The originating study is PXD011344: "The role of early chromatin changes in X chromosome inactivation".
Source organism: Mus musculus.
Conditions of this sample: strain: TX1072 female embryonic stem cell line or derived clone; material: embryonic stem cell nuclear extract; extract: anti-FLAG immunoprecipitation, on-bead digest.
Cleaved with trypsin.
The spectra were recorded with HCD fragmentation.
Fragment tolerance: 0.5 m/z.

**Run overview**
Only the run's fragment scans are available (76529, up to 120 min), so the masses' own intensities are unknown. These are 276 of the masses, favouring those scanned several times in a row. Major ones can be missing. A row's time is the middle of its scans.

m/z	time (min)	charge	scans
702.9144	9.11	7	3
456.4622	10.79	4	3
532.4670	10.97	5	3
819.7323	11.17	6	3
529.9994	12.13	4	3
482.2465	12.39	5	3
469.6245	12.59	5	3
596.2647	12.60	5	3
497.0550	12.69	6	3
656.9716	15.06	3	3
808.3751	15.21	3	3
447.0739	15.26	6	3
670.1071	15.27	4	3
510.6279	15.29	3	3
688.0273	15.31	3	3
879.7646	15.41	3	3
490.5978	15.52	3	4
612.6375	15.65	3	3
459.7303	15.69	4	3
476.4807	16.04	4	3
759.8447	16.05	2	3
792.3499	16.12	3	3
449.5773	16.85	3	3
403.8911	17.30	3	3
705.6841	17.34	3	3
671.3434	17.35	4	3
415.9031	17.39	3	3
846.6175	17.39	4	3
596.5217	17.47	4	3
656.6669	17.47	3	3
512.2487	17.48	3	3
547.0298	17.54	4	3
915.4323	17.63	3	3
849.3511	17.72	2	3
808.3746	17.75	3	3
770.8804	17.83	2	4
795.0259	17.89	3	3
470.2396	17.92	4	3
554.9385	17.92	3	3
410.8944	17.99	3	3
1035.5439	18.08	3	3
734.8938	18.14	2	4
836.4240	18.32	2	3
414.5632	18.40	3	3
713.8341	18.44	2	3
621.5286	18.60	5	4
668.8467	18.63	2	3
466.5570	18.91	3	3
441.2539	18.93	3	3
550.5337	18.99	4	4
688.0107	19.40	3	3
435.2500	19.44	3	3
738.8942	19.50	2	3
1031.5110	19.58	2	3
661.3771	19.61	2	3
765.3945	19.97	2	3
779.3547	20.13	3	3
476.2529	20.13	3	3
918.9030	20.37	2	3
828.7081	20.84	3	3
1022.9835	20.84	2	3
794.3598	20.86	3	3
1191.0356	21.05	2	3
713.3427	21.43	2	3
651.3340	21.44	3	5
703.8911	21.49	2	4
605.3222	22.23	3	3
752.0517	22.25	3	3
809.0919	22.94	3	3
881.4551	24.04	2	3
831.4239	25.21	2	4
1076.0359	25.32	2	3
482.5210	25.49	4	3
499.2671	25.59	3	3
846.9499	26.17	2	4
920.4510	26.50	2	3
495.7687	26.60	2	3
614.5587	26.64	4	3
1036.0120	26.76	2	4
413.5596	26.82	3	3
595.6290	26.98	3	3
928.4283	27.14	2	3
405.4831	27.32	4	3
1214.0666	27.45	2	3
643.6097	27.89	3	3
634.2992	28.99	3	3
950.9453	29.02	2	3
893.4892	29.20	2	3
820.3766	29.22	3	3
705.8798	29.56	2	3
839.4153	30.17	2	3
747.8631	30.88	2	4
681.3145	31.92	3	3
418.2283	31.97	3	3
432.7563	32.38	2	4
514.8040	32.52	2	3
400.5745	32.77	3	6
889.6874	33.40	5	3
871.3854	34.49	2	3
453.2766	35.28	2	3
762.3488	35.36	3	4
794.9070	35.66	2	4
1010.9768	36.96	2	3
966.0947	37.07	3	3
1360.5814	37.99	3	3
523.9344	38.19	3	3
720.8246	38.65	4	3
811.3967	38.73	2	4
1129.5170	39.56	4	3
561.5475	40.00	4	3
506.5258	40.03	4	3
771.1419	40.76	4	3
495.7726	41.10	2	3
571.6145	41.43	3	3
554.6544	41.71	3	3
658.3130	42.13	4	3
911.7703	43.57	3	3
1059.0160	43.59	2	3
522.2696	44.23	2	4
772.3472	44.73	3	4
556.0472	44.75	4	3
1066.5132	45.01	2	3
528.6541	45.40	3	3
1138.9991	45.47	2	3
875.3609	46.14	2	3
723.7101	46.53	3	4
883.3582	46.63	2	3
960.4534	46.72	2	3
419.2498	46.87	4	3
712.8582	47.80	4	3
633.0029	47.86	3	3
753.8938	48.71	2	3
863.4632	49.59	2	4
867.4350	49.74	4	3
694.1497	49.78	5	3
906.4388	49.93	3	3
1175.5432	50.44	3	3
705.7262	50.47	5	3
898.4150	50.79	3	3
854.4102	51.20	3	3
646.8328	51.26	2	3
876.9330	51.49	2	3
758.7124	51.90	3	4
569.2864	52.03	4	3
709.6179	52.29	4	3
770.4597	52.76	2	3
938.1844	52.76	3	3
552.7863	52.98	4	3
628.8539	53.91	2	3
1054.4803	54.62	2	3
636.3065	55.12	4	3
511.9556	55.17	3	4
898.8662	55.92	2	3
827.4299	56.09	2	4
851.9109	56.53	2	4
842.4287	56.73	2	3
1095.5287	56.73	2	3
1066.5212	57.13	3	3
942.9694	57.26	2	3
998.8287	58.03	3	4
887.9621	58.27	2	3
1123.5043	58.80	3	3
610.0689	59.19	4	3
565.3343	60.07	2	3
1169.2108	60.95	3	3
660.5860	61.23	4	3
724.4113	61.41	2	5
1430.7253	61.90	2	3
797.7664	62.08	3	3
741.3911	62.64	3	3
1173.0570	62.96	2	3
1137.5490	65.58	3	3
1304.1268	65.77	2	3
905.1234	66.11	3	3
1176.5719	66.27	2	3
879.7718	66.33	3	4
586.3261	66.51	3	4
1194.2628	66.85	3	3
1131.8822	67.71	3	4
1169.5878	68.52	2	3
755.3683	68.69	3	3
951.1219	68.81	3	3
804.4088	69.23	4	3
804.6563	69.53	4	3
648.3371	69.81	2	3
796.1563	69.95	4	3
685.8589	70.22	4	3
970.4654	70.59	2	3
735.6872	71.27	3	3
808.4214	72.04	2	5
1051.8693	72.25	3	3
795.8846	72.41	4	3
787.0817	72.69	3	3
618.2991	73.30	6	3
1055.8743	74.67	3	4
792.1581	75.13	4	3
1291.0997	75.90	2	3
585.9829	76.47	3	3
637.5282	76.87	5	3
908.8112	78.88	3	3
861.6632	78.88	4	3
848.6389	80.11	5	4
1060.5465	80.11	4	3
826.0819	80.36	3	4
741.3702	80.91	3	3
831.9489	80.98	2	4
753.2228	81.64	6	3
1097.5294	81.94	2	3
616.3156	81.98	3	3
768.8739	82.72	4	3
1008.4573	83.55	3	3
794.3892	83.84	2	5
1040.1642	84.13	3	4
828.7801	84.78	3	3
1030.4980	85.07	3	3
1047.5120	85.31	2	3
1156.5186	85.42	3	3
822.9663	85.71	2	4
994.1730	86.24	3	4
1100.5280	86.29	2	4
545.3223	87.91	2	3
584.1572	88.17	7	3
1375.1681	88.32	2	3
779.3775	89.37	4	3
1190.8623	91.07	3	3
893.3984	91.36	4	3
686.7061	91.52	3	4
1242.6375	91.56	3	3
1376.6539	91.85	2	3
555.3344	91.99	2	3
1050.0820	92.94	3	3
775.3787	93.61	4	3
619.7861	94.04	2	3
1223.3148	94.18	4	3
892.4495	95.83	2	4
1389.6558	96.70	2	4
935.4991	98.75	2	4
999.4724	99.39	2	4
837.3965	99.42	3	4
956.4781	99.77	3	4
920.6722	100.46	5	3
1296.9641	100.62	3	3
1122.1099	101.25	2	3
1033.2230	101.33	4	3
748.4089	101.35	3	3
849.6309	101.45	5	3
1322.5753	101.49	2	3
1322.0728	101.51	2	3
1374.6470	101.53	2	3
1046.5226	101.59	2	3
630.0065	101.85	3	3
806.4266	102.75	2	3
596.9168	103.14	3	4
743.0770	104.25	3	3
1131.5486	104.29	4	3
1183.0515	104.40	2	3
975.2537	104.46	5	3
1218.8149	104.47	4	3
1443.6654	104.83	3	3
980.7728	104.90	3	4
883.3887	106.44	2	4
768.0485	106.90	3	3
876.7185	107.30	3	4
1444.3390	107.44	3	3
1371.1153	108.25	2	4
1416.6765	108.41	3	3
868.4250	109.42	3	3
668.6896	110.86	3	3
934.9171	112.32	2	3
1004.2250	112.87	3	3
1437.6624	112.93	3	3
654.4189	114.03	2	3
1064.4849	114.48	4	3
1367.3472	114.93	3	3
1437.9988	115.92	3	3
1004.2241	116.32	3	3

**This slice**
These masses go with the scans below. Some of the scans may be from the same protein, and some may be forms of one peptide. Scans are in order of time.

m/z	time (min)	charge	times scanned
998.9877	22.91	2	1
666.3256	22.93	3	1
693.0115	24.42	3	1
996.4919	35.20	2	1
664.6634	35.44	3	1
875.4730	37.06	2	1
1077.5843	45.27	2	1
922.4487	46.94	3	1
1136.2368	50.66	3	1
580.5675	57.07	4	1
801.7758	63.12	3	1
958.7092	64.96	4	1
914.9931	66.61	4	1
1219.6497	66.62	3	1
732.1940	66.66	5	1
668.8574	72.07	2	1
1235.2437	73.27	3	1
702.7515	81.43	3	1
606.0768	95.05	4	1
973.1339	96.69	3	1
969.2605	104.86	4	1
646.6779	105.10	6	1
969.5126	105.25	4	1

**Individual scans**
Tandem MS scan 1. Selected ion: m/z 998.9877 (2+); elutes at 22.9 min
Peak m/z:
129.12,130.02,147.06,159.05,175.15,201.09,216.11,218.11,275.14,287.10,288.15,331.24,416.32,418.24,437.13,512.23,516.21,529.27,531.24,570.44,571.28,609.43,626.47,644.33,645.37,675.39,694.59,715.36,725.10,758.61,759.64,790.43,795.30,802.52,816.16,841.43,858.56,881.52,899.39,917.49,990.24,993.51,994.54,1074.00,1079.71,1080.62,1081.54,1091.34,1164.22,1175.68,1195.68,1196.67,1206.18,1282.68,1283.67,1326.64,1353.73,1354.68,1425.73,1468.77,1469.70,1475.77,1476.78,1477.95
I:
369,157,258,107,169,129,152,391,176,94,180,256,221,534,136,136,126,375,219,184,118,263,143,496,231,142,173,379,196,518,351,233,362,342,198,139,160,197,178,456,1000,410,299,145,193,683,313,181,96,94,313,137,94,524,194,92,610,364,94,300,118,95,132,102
Proposed peptide: KSAELDASDSSSSSNLSLAK (prob. 99%)
Source protein: MAP/microtubule affinity-regulating kinase 3 (Mark3, Q03141)
Identified fragments:
y1-H2O	129.12
y1	147.06
y2-NH3	201.09
b2	216.11
y2	218.11
b3	287.10
y3	331.24
b4	416.32
y4	418.24
b5-NH3	512.23
b5	529.27
y5	531.24
b6	644.33
y6	645.37
b7	715.36
b16++	790.43
b8	802.52
b9-H2O	899.39
b9	917.49
parent-H2O++	990.24
y10	993.51
y10 M+1	994.54
y11	1080.62
y11 M+1	1081.54
b11	1091.34
y12	1195.68
y12 M+1	1196.67
y13	1282.68
y13 M+1	1283.67
y14	1353.73
y14 M+1	1354.68
y15	1468.77
y15 M+1	1469.70

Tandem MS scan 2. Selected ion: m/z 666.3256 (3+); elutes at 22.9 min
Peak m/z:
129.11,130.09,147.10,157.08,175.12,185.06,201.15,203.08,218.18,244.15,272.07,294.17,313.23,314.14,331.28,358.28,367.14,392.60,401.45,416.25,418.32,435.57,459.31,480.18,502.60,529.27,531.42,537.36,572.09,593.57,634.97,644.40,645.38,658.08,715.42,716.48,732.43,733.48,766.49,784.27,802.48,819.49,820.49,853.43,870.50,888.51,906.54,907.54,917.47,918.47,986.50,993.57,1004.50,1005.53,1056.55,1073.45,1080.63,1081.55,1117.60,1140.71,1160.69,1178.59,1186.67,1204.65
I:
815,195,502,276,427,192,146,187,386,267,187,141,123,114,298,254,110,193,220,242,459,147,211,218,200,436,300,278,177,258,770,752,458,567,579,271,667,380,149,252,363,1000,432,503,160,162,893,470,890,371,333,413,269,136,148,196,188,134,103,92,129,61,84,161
Same neutral mass as scan 1, at another charge and at about the same time. Recurring here: that scan's b9, y1, y2, y3, y4, y5, y10 and y11.
Proposed peptide: KSAELDASDSSSSSNLSLAK (prob. 99%)
Source protein: MAP/microtubule affinity-regulating kinase 3 (Mark3, Q03141)
Identified fragments:
y1-H2O	129.11
y1	147.10
y2-NH3	201.15
y2	218.18
y3-H2O	313.23
y3	331.28
b7++	358.28
b4	416.25
y4	418.32
b9++	459.31
b5	529.27
y5	531.42
b11-H2O++	537.36
b6	644.40
b7	715.42
b7 M+1	716.48
y7	732.43
y7 M+1	733.48
b8	802.48
y8	819.49
y8 M+1	820.49
y9-H2O	888.51
y9	906.54
y9 M+1	907.54
b9	917.47
b9 M+1	918.47
b10-H2O	986.50
y10	993.57
b10	1004.50
b10 M+1	1005.53
y11	1080.63
y11 M+1	1081.55
b12	1178.59

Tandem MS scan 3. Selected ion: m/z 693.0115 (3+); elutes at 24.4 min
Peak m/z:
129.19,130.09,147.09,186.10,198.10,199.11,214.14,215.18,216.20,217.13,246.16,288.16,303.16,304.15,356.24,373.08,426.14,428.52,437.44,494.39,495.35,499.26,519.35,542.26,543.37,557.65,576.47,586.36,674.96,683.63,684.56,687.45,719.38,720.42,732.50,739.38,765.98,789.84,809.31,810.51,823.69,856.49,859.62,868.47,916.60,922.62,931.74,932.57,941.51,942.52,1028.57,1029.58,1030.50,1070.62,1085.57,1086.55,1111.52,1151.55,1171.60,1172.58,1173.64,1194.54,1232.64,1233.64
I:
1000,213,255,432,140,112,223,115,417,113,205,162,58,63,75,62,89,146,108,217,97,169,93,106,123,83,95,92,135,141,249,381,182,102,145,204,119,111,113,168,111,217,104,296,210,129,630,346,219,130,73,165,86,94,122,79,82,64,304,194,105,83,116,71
Proposed peptide: SKSEDNALFTQHSLGSEVK (prob. 99%)
Source protein: DNA endonuclease RBBP8 (Rbbp8, Q80YR6)
Identified fragments:
y1-H2O	129.19
y1	147.09
b2-H2O	198.10
b2	216.20
y2	246.16
b3	303.16
y5	519.35
y10++	543.37
y7	719.38
y7 M+1	720.42
y14++	765.98
y15++	823.69
y8	856.49
b17++	916.60
y17-H2O++	922.62
y17++	931.74
y10	1085.57
y10 M+1	1086.55
y11	1232.64
y11 M+1	1233.64

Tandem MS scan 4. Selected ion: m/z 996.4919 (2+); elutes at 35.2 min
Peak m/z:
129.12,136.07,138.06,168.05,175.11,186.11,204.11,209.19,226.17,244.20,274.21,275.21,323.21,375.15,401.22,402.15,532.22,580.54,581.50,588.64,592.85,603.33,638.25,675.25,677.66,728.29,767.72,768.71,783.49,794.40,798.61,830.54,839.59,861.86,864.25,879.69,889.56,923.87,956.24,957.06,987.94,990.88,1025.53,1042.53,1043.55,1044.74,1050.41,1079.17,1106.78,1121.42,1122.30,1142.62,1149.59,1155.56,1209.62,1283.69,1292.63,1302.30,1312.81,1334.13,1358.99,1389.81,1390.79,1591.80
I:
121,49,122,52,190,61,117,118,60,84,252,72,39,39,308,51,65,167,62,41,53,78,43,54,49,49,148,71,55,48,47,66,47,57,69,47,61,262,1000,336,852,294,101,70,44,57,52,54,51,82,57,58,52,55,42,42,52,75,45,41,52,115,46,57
Proposed peptide: REDMAPHIYAVAQTAYR (prob. 99%)
Source protein: Unconventional myosin-XVIIIa (Myo18a, Q9JMH9)
Identified fragments:
a1	129.12
imm(Y)	136.07
y1	175.11
b3	401.22
b3 M+1	402.15
b4	532.22
b10++	592.85
b5	603.33
parent-H2O++	987.94
y9-NH3	1025.53
y9	1042.53
y9 M+1	1043.55
y10	1155.56
b11	1283.69
y11	1292.63
y12	1389.81
y12 M+1	1390.79
y14	1591.80

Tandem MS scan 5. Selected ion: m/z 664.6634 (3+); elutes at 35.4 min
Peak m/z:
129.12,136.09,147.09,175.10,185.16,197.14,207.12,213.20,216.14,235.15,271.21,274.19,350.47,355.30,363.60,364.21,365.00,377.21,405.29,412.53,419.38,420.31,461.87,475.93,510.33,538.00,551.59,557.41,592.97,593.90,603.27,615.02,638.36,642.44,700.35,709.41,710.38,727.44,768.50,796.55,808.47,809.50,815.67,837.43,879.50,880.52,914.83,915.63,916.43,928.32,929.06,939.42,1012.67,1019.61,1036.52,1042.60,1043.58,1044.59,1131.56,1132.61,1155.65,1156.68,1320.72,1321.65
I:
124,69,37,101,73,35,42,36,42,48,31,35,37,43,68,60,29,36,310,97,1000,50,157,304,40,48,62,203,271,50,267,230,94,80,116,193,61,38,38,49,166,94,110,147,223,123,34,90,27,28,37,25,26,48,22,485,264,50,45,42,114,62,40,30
The same neutral mass as scan 4, at another charge and at about the same time. The peaks in common include scan 4's b5, b10++, y1, y9 and y10.
Proposed peptide: REDMAPHIYAVAQTAYR (prob. 99%)
Source protein: Unconventional myosin-XVIIIa (Myo18a, Q9JMH9)
Identified fragments:
a1	129.12
imm(Y)	136.09
y1	175.10
y6++	355.30
b7++	419.38
b8++	475.93
y4	510.33
b9++	557.41
b10++	592.97
b5	603.27
y5	638.36
b11++	642.44
b6	700.35
y6	709.41
y6 M+1	710.38
y14++	796.55
y7	808.47
y7 M+1	809.50
b7	837.43
y8	879.50
y8 M+1	880.52
y9	1042.60
y9 M+1	1043.58
y10	1155.65
y10 M+1	1156.68

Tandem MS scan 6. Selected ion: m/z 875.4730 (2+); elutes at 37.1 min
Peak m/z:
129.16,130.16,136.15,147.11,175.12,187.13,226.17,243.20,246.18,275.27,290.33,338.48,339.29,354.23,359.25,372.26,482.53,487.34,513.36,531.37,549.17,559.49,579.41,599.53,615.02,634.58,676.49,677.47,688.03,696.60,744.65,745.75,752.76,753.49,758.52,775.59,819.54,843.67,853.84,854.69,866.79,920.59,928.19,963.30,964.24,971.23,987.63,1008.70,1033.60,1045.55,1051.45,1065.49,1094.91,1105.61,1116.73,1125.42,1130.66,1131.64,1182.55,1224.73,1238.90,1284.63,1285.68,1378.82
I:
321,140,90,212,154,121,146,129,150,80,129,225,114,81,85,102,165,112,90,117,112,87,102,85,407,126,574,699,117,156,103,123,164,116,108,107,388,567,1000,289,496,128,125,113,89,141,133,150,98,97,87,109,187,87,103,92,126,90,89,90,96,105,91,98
Proposed peptide: NKEDFEKTLSQAIVK (prob. 99%)
Source protein: U2 snRNP-associated SURP motif-containing protein (U2surp, Q6NV83)
Identified fragments:
y1-H2O	129.16
y1	147.11
b2-NH3	226.17
b2	243.20
y2	246.18
b3-H2O	354.23
y3	359.25
b3	372.26
b4	487.34
y7	758.52
parent-H2O++	866.79
y9	987.63
b9	1105.61
y10	1116.73
y12	1378.82

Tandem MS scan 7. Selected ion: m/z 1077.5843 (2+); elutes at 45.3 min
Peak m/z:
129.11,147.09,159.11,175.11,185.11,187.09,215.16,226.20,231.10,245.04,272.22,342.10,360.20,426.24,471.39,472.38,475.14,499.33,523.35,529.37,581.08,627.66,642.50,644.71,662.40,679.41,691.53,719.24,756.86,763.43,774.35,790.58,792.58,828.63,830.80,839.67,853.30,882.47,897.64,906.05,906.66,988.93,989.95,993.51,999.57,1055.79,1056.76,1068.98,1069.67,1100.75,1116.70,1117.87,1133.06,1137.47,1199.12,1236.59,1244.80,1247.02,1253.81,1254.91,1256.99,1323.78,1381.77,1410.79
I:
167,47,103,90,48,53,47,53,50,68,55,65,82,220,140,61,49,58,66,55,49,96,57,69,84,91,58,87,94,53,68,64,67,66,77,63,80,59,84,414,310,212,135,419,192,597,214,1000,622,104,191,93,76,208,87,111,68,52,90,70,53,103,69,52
Proposed peptide: TLEGQLMQHPGLGIPRPGPR (prob. 99%)
Source protein: Unconventional myosin-XVIIIa (Myo18a, Q9JMH9)
Identified fragments:
y1	175.11
a2	187.09
b2	215.16
y2	272.22
y4	426.24
b5	529.37
y12++	627.66
b6	642.50
y6-NH3	662.40
y6	679.41
y13++	691.53
y14++	756.86
y7	792.58
y17++	906.05
parent-H2O++	1068.98
y11	1116.70
y11 M+1	1117.87
y12	1253.81
y12 M+1	1254.91
y13	1381.77

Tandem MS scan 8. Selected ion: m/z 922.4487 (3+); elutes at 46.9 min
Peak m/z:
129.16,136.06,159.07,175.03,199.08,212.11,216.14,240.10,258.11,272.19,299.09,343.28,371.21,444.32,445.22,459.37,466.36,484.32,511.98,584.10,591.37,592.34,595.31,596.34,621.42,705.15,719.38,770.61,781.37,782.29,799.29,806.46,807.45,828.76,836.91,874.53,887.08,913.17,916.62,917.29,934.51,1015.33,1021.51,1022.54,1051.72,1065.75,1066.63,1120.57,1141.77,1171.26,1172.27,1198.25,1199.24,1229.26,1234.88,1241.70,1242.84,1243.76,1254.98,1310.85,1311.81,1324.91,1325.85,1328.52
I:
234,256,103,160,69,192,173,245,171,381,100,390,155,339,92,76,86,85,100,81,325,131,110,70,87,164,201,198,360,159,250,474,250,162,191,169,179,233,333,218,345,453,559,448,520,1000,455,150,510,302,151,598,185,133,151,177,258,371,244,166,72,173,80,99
Proposed peptide: GSIILDSGHLSTASSSDDLKGEEGSFR (prob. 90%)
Source protein: Unconventional myosin-XVIIIa (Myo18a, Q9JMH9)
Identified fragments:
y1	175.03
b3-H2O	240.10
b3	258.11
b4	371.21
y4 or b5-H2O	466.36
b5	484.32
y9++	511.98
b12++	591.37
y5	595.31
y7	781.37
y7 M+1	782.29
y23+++	799.29
y24+++	836.91
y25+++	874.53
y17++	887.08
parent-H2O+++	916.62
b21++	1021.51
y10-NH3	1120.57
y22++	1141.77
y23++	1198.25
y24++	1254.98

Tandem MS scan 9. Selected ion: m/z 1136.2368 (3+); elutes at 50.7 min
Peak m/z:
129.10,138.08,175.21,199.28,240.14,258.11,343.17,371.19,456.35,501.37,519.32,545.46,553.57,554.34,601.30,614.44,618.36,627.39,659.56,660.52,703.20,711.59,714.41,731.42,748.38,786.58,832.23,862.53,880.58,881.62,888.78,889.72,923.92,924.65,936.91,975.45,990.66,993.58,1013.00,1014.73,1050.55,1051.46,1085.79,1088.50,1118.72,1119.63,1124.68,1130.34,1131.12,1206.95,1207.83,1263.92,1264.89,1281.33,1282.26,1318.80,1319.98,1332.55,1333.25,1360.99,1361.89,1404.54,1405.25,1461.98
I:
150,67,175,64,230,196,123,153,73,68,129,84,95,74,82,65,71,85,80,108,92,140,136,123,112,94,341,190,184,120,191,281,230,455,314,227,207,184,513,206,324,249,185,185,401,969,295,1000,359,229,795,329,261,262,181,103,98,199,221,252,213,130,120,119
Proposed peptide: GSIILDSGHLSTASSSDDLKGEEGSFRGSVLQR via the M+1 peak (prob. 95%)
Source protein: Unconventional myosin-XVIIIa (Myo18a, Q9JMH9)
Identified fragments:
y1	175.21
b3-H2O	240.14
b3	258.11
b4	371.19
a5	456.35
y11++	618.36
y6	659.56
y13++	711.59
b16-H2O++	748.38
b24+++	786.58
y15++	832.23
b9-H2O	862.53
b9 or y16-H2O++	880.58
y25+++	888.78
y16++	889.72
y27+++	936.91
b10-H2O	975.45
y18++	990.66
b10	993.58
y30+++	1050.55
parent-H2O+++	1130.34
y23++	1206.95
y24++	1263.92
y25++	1332.55
y26++	1360.99
y27++ or y13-NH3	1404.54
y28++	1461.98

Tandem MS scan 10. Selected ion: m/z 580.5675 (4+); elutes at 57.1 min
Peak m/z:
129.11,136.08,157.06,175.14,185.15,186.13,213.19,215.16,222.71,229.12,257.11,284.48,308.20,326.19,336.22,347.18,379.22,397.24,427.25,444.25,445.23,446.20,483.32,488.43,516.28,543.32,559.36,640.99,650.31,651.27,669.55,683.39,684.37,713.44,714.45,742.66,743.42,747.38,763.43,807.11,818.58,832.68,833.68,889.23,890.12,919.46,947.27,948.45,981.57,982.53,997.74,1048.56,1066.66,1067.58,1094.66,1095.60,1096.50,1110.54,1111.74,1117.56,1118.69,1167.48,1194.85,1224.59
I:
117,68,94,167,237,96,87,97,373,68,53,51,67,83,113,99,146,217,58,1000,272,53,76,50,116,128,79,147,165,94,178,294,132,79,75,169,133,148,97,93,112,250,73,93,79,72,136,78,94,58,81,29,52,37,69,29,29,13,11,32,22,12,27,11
Proposed peptide: VVHFAEPGAGTKDLALGLVPGDR (prob. 99%)
Source protein: Unconventional myosin-XVIIIa (Myo18a, Q9JMH9)
Identified fragments:
y1-H2O	157.06
y1	175.14
y4++	222.71
a3	308.20
b3	336.22
y3	347.18
y4-NH3	427.25
y4	444.25
y4 M+1	445.23
b4	483.32
y5	543.32
b6	683.39
b6 M+1	684.37
y7	713.44
b15++	747.38
b17++	832.68
b18++	889.23
b11-H2O	1048.56
b11	1066.66
b11 M+1	1067.58

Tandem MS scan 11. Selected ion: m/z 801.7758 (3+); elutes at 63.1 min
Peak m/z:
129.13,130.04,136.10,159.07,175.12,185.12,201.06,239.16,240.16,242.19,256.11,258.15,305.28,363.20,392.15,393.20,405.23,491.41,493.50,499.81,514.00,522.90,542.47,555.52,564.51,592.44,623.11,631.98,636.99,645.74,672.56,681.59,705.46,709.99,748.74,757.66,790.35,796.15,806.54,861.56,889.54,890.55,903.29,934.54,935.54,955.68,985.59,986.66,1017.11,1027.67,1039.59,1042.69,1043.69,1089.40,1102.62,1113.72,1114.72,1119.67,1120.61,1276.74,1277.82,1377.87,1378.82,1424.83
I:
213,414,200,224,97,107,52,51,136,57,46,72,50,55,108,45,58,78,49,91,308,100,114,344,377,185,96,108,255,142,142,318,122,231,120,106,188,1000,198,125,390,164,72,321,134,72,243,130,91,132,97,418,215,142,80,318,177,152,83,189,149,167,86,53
Proposed peptide: QRYGASLLHTYAGPSLLVLSTR (prob. 90%)
Source protein: Unconventional myosin-XVIIIa (Myo18a, Q9JMH9)
Identified fragments:
imm(Y)	136.10
y1	175.12
y2-H2O	258.15
y3	363.20
y9++	493.50
b9++	514.00
b10++	564.51
b11-H2O++	636.99
b11++	645.74
b12-H2O++	672.56
b12++	681.59
b13++	709.99
parent-H2O+++	796.15
a8	861.56
b8	889.54
b8 M+1	890.55
b18-H2O++	955.68
y9	985.59
y9 M+1	986.66
y10	1042.69
y10 M+1	1043.69
y11	1113.72
y11 M+1	1114.72
y12	1276.74
y12 M+1	1277.82
y13	1377.87
y13 M+1	1378.82

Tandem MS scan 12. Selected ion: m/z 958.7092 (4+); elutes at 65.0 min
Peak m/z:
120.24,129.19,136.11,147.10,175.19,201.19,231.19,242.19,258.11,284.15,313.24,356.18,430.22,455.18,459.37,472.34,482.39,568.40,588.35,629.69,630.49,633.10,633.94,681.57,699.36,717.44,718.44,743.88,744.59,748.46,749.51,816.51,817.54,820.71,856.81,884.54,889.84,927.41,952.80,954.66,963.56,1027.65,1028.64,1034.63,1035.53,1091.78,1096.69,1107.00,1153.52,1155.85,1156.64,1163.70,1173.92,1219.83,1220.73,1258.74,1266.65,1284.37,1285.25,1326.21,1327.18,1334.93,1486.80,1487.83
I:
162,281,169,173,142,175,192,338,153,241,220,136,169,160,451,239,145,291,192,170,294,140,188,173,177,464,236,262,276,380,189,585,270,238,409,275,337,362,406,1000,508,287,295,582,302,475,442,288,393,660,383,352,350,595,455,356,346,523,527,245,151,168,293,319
Proposed peptide: NGSFWRPPPLNPYLHGMSEEQETEAFVEEPSKK via the M+1 peak (prob. 55%); else N[Deamidated]GSFWRPPPLNPYLHGMSEEQETEAFVEEPSKK (prob. 30%)
Source protein: U2 snRNP-associated SURP motif-containing protein (U2surp, Q6NV83)
Identified fragments for the first candidate:
imm(F)	120.24
y1-H2O	129.19
imm(Y)	136.11
y1	147.10
a3	231.19
b3-NH3	242.19
y4	459.37
y8++	482.39
y5	588.35
y11++	633.10
b11++	633.94
y6-H2O	699.36
y6	717.44
y6 M+1	718.44
b6	748.46
b6 M+1	749.51
y7	816.51
y7 M+1	817.54
b14++	820.71
b22+++	856.81
y8	963.56
y9	1034.63
y9 M+1	1035.53
y19++	1096.69
y20++	1153.52
b20++	1155.85
y10	1163.70
b21++	1219.83
b11	1266.65
b22++	1284.37
b23++	1334.93

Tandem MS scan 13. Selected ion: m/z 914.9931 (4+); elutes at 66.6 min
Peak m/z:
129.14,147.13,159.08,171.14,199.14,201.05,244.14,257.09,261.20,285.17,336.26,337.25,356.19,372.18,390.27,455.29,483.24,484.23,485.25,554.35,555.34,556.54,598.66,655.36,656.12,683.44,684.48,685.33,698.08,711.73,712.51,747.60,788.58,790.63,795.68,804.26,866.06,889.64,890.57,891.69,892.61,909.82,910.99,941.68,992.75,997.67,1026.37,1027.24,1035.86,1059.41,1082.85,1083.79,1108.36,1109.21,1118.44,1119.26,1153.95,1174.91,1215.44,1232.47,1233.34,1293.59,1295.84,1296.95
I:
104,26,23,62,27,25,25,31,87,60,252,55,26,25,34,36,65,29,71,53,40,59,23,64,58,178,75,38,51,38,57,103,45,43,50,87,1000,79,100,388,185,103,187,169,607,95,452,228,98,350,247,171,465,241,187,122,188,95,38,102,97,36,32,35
Relative to scan 10, the neutral mass is about 1337.70 Da heavier. Shared peaks include scan 10's b3, b4, b6 and b15++. Moved by the same mass, divided by the ion's charge: scan 10's y4++ to 891.69 (y16++ here).
Proposed peptide: VVHFAEPGAGTKDLALGLVPGDRLVEINGQNVENK (prob. 99%)
Source protein: Unconventional myosin-XVIIIa (Myo18a, Q9JMH9)
Identified fragments:
y1-H2O	129.14
y1	147.13
a2	171.14
b2	199.14
y2-NH3	244.14
y2	261.20
b3	336.26
y3-H2O	372.18
y3	390.27
b4	483.24
b5	554.35
b6	683.44
b6 M+1	684.48
b15++	747.60
y7	788.58
b16++	804.26
b9-H2O	890.57
y16++	891.69
y18++	997.67
y19++	1026.37
y20++	1082.85
y32+++	1108.36
y21++	1118.44
y33+++	1153.95
y22++	1174.91
y23++	1232.47

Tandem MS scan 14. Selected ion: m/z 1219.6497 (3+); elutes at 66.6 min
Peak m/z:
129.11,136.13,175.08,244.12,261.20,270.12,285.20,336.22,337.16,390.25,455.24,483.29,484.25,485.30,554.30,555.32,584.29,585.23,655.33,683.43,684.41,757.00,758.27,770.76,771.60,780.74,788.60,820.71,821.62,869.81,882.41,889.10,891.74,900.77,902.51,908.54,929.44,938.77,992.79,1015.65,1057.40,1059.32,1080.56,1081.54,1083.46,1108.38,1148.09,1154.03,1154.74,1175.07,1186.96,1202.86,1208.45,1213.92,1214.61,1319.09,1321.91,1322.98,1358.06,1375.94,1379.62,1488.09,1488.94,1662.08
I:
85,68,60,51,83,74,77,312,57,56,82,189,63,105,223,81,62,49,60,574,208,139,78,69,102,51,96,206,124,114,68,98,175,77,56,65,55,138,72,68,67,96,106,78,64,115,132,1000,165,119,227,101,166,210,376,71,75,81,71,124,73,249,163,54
The same neutral mass as scan 13, in a different charge state and at about the same time. Recurring here: scan 13's b6, y2, y3, y7, y16++, y22++, y32+++ and y33+++.
Proposed peptide: VVHFAEPGAGTKDLALGLVPGDRLVEINGQNVENK (prob. 90%)
Source protein: Unconventional myosin-XVIIIa (Myo18a, Q9JMH9)
Identified fragments:
y1-H2O	129.11
y2-NH3	244.12
y2	261.20
b3	336.22
y3	390.25
b4	483.29
b4 M+1	484.25
b5	554.30
b5 M+1	555.32
b6	683.43
b6 M+1	684.41
y13++	757.00
y7	788.60
b18++	889.10
y16++	891.74
y8	902.51
b9	908.54
b19-H2O++	929.44
b19++	938.77
y31+++	1059.32
y32+++	1108.38
y33+++	1154.03
y22++	1175.07
y34+++	1186.96
parent-H2O+++	1213.92
b26++	1321.91
y29++	1488.09

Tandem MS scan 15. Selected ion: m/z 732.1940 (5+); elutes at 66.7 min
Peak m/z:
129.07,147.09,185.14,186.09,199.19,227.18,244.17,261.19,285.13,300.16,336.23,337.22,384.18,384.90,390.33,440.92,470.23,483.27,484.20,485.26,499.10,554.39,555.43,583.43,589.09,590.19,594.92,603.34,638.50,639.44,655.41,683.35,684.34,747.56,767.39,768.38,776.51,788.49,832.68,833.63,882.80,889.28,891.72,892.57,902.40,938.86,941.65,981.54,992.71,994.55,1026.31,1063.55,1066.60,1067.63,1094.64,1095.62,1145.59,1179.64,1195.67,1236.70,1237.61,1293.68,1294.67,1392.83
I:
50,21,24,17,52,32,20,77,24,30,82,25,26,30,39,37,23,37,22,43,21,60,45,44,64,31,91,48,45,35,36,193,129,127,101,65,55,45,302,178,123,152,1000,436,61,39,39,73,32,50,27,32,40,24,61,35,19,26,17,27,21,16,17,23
The same neutral mass as scan 14, at another charge and at about the same time. The peaks in common include that scan's b5, b6, b18++, y2, y3, y7, y8 and y16++.
Proposed peptide: VVHFAEPGAGTKDLALGLVPGDRLVEINGQNVENK (prob. 99%)
Source protein: Unconventional myosin-XVIIIa (Myo18a, Q9JMH9)
Identified fragments:
y1	147.09
b2	199.19
y2-NH3	244.17
y2	261.19
b3	336.23
y3	390.33
b4	483.27
b5	554.39
y5	603.34
b6	683.35
b15++	747.56
y7	788.49
b17++	832.68
b18++	889.28
y16++	891.72
y8	902.40
y19++	1026.31
b11	1066.60
b11 M+1	1067.63

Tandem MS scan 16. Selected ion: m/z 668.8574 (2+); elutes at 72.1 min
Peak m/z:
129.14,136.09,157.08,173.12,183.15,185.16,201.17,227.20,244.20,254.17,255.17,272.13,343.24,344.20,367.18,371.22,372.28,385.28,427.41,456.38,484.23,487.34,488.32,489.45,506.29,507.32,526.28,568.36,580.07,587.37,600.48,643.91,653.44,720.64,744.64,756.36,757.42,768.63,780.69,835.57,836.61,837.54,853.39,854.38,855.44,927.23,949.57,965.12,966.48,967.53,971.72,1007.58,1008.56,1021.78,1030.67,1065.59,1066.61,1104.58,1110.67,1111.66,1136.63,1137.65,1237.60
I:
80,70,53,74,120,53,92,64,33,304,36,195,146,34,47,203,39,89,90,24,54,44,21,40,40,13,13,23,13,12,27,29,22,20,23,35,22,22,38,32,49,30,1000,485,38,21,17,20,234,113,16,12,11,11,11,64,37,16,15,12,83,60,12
Proposed peptide: VTAVIPCFPYAR (prob. 99%)
Source protein: Ribose-phosphate pyrophosphokinase 1 (Prps1, Q9D7G0) (or a close relative)
Identified fragments:
imm(Y)	136.09
y1-H2O	157.08
a2	173.12
b2-H2O	183.15
b2	201.17
a3	244.20
b3-H2O	254.17
b3	272.13
a4	343.24
b4	371.22
b4 M+1	372.28
y7++	427.41
a5	456.38
b5	484.23
y4	506.29
y4 M+1	507.32
y5	653.44
y6	756.36
y6 M+1	757.42
y7	853.39
y7 M+1	854.38
y8	966.48
y8 M+1	967.53
y9	1065.59
y9 M+1	1066.61
y10	1136.63
y10 M+1	1137.65

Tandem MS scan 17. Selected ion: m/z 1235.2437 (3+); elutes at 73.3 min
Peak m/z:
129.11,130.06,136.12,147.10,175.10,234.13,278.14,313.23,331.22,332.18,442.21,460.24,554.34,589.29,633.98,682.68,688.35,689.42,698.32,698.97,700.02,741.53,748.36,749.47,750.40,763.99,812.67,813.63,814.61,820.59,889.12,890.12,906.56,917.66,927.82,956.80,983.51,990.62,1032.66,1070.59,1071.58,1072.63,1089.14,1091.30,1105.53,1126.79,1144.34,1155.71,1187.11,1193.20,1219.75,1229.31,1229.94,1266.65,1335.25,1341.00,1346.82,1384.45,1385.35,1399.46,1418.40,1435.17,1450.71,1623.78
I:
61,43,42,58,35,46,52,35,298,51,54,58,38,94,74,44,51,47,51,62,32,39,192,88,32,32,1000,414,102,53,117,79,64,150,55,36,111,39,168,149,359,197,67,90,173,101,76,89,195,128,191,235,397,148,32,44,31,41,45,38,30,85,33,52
Proposed peptide: NGSFWRPPPLNPYLHGMSEEQETEAFVEEPSK via the M+1 peak (prob. 65%); else NGSFWRPPPLNPYLHGMSEEQ[Deamidated]ETEAFVEEPSK (prob. 15%)
The 1 Da shift has two readings: isotope or deamidation.
Source protein: U2 snRNP-associated SURP motif-containing protein (U2surp, Q6NV83), if the peptide is right
Identified fragments for the first candidate:
y1-H2O	129.11
imm(Y)	136.12
y1	147.10
y2	234.13
y3-H2O	313.23
y3	331.22
y4-H2O	442.21
y4	460.24
y5	589.29
y6	688.35
b6	748.36
b6 M+1	749.47
b13++	763.99
b14++	820.59
b15++ or y23+++	889.12
y8	906.56
b16++	917.66
y18++	1032.66
y19++	1089.14
b19++	1091.30
b20++	1155.71
b21++	1219.75
parent-H2O+++	1229.31
b11	1266.65
b12-NH3	1346.82
b24++	1399.46

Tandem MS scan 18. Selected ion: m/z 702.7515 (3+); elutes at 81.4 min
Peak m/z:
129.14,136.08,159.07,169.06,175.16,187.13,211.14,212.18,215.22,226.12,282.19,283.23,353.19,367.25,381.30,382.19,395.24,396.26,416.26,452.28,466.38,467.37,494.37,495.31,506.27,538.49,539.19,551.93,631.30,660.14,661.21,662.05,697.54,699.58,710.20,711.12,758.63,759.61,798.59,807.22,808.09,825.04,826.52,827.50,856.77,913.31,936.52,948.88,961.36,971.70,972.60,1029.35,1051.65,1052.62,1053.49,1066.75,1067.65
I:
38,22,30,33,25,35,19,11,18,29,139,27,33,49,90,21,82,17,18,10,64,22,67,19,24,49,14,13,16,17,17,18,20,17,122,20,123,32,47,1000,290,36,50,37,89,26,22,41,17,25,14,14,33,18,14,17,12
Proposed peptide: LPALVPPPPPALRELELQR (prob. 99%)
Source protein: Unconventional myosin-XVIIIa (Myo18a, Q9JMH9)
Identified fragments:
y1	175.16
b3	282.19
a4	367.25
b4	395.24
b4 M+1	396.26
a5	466.38
b5	494.37
b5 M+1	495.31
y14+++	538.49
y12++	710.20
y13++	758.63
y14++	807.22
y15++	856.77
y16++	913.31
y17++	948.88

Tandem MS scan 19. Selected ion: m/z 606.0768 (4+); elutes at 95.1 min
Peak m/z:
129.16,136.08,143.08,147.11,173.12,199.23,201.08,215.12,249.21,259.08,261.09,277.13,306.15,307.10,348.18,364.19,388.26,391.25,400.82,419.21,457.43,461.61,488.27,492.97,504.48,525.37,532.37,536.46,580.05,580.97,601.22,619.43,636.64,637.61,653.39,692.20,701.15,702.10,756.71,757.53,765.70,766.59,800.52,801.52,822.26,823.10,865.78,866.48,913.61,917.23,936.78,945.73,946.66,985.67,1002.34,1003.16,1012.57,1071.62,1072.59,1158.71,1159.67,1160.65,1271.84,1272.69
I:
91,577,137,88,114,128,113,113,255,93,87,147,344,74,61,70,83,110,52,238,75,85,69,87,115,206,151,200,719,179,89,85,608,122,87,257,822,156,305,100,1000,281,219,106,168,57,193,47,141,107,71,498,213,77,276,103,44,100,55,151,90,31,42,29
Proposed peptide: AAYLLGCSLEELSSAIFKHQLK (prob. 99%)
Source protein: Unconventional myosin-XVIIIa (Myo18a, Q9JMH9)
Identified fragments:
y1-H2O	129.16
imm(Y)	136.08
b2	143.08
y1	147.11
b3	306.15
y3	388.26
a4	391.25
y6++	400.82
b4	419.21
y7++	457.43
y8++	492.97
y4	525.37
b5	532.37
y9++	536.46
y10++	580.05
y11++	636.64
y5	653.39
y12++	701.15
y13++	765.70
y6	800.52
y6 M+1	801.52
y14++	822.26
y15++	865.78
y7	913.61
y16++	917.23
y17-H2O++	936.78
y17++	945.73
y18++	1002.34
y9	1071.62
y10	1158.71
y10 M+1	1159.67
y11	1271.84
y11 M+1	1272.69

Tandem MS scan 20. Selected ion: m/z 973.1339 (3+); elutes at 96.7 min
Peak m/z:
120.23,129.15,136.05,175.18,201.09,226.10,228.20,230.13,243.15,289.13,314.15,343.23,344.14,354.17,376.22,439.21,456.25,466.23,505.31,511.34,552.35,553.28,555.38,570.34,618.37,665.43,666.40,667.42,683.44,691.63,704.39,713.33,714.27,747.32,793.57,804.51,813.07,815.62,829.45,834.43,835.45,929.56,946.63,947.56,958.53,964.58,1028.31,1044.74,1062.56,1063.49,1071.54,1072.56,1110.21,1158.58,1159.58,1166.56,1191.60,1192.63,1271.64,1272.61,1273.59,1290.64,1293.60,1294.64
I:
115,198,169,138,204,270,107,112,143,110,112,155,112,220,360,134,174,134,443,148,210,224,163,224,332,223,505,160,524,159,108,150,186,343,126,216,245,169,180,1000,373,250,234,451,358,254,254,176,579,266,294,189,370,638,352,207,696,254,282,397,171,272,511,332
Proposed peptide: KLELADYLCEDPQQLSLEDTFSTMK (prob. 90%)
Source protein: Inverted formin-2 (Inf2, Q0GNC1)
Identified fragments:
imm(F)	120.23
y1-H2O	129.15
imm(Y)	136.05
b4++	243.15
a3	343.23
b3-NH3	354.17
y4	466.23
b5	555.38
y6	714.27
y14++	813.07
y7	829.45
b8-NH3	929.56
b8	946.63
y8	958.53
y9	1071.54
y9 M+1	1072.56
y10	1158.58
y10 M+1	1159.58
y11	1271.64
b11	1293.60
b11 M+1	1294.64

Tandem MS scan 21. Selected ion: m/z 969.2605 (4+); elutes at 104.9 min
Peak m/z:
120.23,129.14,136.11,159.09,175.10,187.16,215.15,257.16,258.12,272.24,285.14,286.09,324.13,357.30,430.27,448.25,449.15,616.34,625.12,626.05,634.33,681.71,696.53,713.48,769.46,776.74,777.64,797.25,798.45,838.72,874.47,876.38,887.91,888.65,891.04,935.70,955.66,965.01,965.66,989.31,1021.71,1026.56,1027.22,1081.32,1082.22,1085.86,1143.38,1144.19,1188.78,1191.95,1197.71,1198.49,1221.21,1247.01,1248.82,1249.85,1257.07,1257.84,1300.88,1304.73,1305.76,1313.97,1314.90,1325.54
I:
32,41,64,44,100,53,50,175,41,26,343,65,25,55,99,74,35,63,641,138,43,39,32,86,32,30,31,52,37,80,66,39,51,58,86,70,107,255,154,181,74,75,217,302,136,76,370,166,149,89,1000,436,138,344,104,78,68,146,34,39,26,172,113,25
Proposed peptide: HFYWYLTNEGIQYLRDYLHLPPEIVPATLRR (prob. 99%)
Source protein: Small ribosomal subunit protein eS10 (Rps10, P63325)
Identified fragments:
imm(F)	120.23
imm(Y)	136.11
imm(W)	159.09
y1	175.10
a2	257.16
b2	285.14
y6++	357.30
b3-H2O	430.27
b3	448.25
y11++	625.12
b4	634.33
y6	713.48
b5	797.25
b19+++	838.72
y15++	887.91
parent-H2O++++	965.01
y25+++	989.31
y27+++	1081.32
y28+++	1143.38
b18++	1188.78
y29+++	1197.71
y11	1248.82
y11 M+1	1249.85
b19++	1257.07
b20-H2O++	1304.73
b20++	1313.97

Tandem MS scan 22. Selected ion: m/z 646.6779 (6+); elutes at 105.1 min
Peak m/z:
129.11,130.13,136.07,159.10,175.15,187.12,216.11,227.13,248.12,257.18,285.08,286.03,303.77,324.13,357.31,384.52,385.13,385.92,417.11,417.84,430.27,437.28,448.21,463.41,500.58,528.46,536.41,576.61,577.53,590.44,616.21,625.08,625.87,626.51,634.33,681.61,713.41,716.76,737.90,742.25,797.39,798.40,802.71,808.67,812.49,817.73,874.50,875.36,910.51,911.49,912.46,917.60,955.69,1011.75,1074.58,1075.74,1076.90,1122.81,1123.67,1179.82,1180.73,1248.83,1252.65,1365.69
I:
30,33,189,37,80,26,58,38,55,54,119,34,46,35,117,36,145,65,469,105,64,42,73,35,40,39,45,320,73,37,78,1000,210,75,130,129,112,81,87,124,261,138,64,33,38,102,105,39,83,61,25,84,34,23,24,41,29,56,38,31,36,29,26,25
Proposed peptide: HFYWYLTNEGIQYLRDYLHLPPEIVPATLRR via the M+1 peak (prob. 98%)
Source protein: Small ribosomal subunit protein eS10 (Rps10, P63325)
Identified fragments:
imm(Y)	136.07
imm(W)	159.10
y1	175.15
a2	257.18
b2	285.08
y6++	357.31
b3-H2O	430.27
b3	448.21
y8++	463.41
y10++	576.61
y11++	625.08
b4	634.33
y12++	681.61
y6	713.41
b5	797.39
b5 M+1	798.40
y7	812.49
y20+++	817.73
y22+++	874.50
b6	910.51
b6 M+1	911.49
y23+++	917.60
y11	1248.83

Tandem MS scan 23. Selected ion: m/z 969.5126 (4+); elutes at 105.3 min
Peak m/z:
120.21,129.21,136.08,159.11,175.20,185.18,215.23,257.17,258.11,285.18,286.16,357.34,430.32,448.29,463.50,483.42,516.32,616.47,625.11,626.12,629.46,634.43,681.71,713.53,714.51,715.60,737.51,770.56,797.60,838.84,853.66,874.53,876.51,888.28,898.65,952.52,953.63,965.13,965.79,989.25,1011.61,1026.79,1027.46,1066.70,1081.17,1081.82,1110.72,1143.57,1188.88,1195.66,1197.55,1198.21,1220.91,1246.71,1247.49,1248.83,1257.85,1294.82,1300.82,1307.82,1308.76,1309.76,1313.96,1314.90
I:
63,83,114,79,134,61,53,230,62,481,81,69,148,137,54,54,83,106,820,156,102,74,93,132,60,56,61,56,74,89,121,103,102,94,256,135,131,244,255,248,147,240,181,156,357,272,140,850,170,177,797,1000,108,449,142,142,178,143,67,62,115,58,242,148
Proposed peptide: HFYWYLTNEGIQYLRDYLHLPPEIVPATLRR via the M+1 peak (prob. 80%); else HFYWYLTN[Deamidated]EGIQYLRDYLHLPPEIVPATLRR (prob. 5%)
The 1 Da shift has two readings: isotope or deamidation.
Source protein: Small ribosomal subunit protein eS10 (Rps10, P63325)
Identified fragments for the first candidate:
imm(F)	120.21
imm(Y)	136.08
imm(W)	159.11
y1	175.20
a2	257.17
b2	285.18
y6++	357.34
b3-H2O	430.32
b3	448.29
y8++	463.50
y5	616.47
y11++	625.11
b4	634.43
y12++	681.71
y6	713.53
y6 M+1	714.51
y22+++	874.53
y15++	888.28
parent-H2O++++	965.13
y25+++	989.25
b7	1011.61
y26+++	1026.79
y27+++	1081.17
b27+++	1110.72
b18++	1188.88
y29+++	1197.55
y30+++	1246.71
y11	1248.83
b20++	1313.96

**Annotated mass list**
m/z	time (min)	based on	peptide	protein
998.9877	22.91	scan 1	KSAELDASDSSSSSNLSLAK	Mark3
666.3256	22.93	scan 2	KSAELDASDSSSSSNLSLAK	Mark3
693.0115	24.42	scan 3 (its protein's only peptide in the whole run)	SKSEDNALFTQHSLGSEVK	Rbbp8 (rests on one peptide)
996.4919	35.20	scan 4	REDMAPHIYAVAQTAYR	Myo18a
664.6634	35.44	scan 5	REDMAPHIYAVAQTAYR	Myo18a
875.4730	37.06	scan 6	NKEDFEKTLSQAIVK	U2surp
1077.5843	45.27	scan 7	TLEGQLMQHPGLGIPRPGPR	Myo18a
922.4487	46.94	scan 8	GSIILDSGHLSTASSSDDLKGEEGSFR	Myo18a
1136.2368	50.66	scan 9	GSIILDSGHLSTASSSDDLKGEEGSFRGSVLQR via the M+1 peak	Myo18a
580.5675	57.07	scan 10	VVHFAEPGAGTKDLALGLVPGDR	Myo18a
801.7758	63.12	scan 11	QRYGASLLHTYAGPSLLVLSTR	Myo18a
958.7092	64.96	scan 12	NGSFWRPPPLNPYLHGMSEEQETEAFVEEPSKK via the M+1 peak (modification uncertain)	U2surp
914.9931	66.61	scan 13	VVHFAEPGAGTKDLALGLVPGDRLVEINGQNVENK	Myo18a
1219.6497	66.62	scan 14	VVHFAEPGAGTKDLALGLVPGDRLVEINGQNVENK	Myo18a
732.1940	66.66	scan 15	VVHFAEPGAGTKDLALGLVPGDRLVEINGQNVENK	Myo18a
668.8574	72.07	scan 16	VTAVIPCFPYAR	Prps1 (or a close relative)
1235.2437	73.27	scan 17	NGSFWRPPPLNPYLHGMSEEQETEAFVEEPSK via the M+1 peak (uncertain)	U2surp, if the peptide is right
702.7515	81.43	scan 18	LPALVPPPPPALRELELQR	Myo18a
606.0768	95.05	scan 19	AAYLLGCSLEELSSAIFKHQLK	Myo18a
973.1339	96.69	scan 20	KLELADYLCEDPQQLSLEDTFSTMK	Inf2
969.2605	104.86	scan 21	HFYWYLTNEGIQYLRDYLHLPPEIVPATLRR	Rps10
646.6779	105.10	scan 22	HFYWYLTNEGIQYLRDYLHLPPEIVPATLRR via the M+1 peak	Rps10
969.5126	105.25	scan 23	HFYWYLTNEGIQYLRDYLHLPPEIVPATLRR via the M+1 peak (uncertain)	Rps10

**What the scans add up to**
- Scans 4, 5, 7, 8, 9, 10, 11, 13, 14, 15, 18 and 19: 9 peptides of Unconventional myosin-XVIIIa (Myo18a, Q9JMH9). These scans cover residues 88-120, 171-190, 207-225, 253-287, 427-448, 467-483 and 698-719 of its 2050 residues.
- Scans 6 and 12: 2 peptides of U2 snRNP-associated SURP motif-containing protein (U2surp, Q6NV83). These scans cover residues 404-418 and 499-531 of its 1029 residues. Scan 17 may belong here too.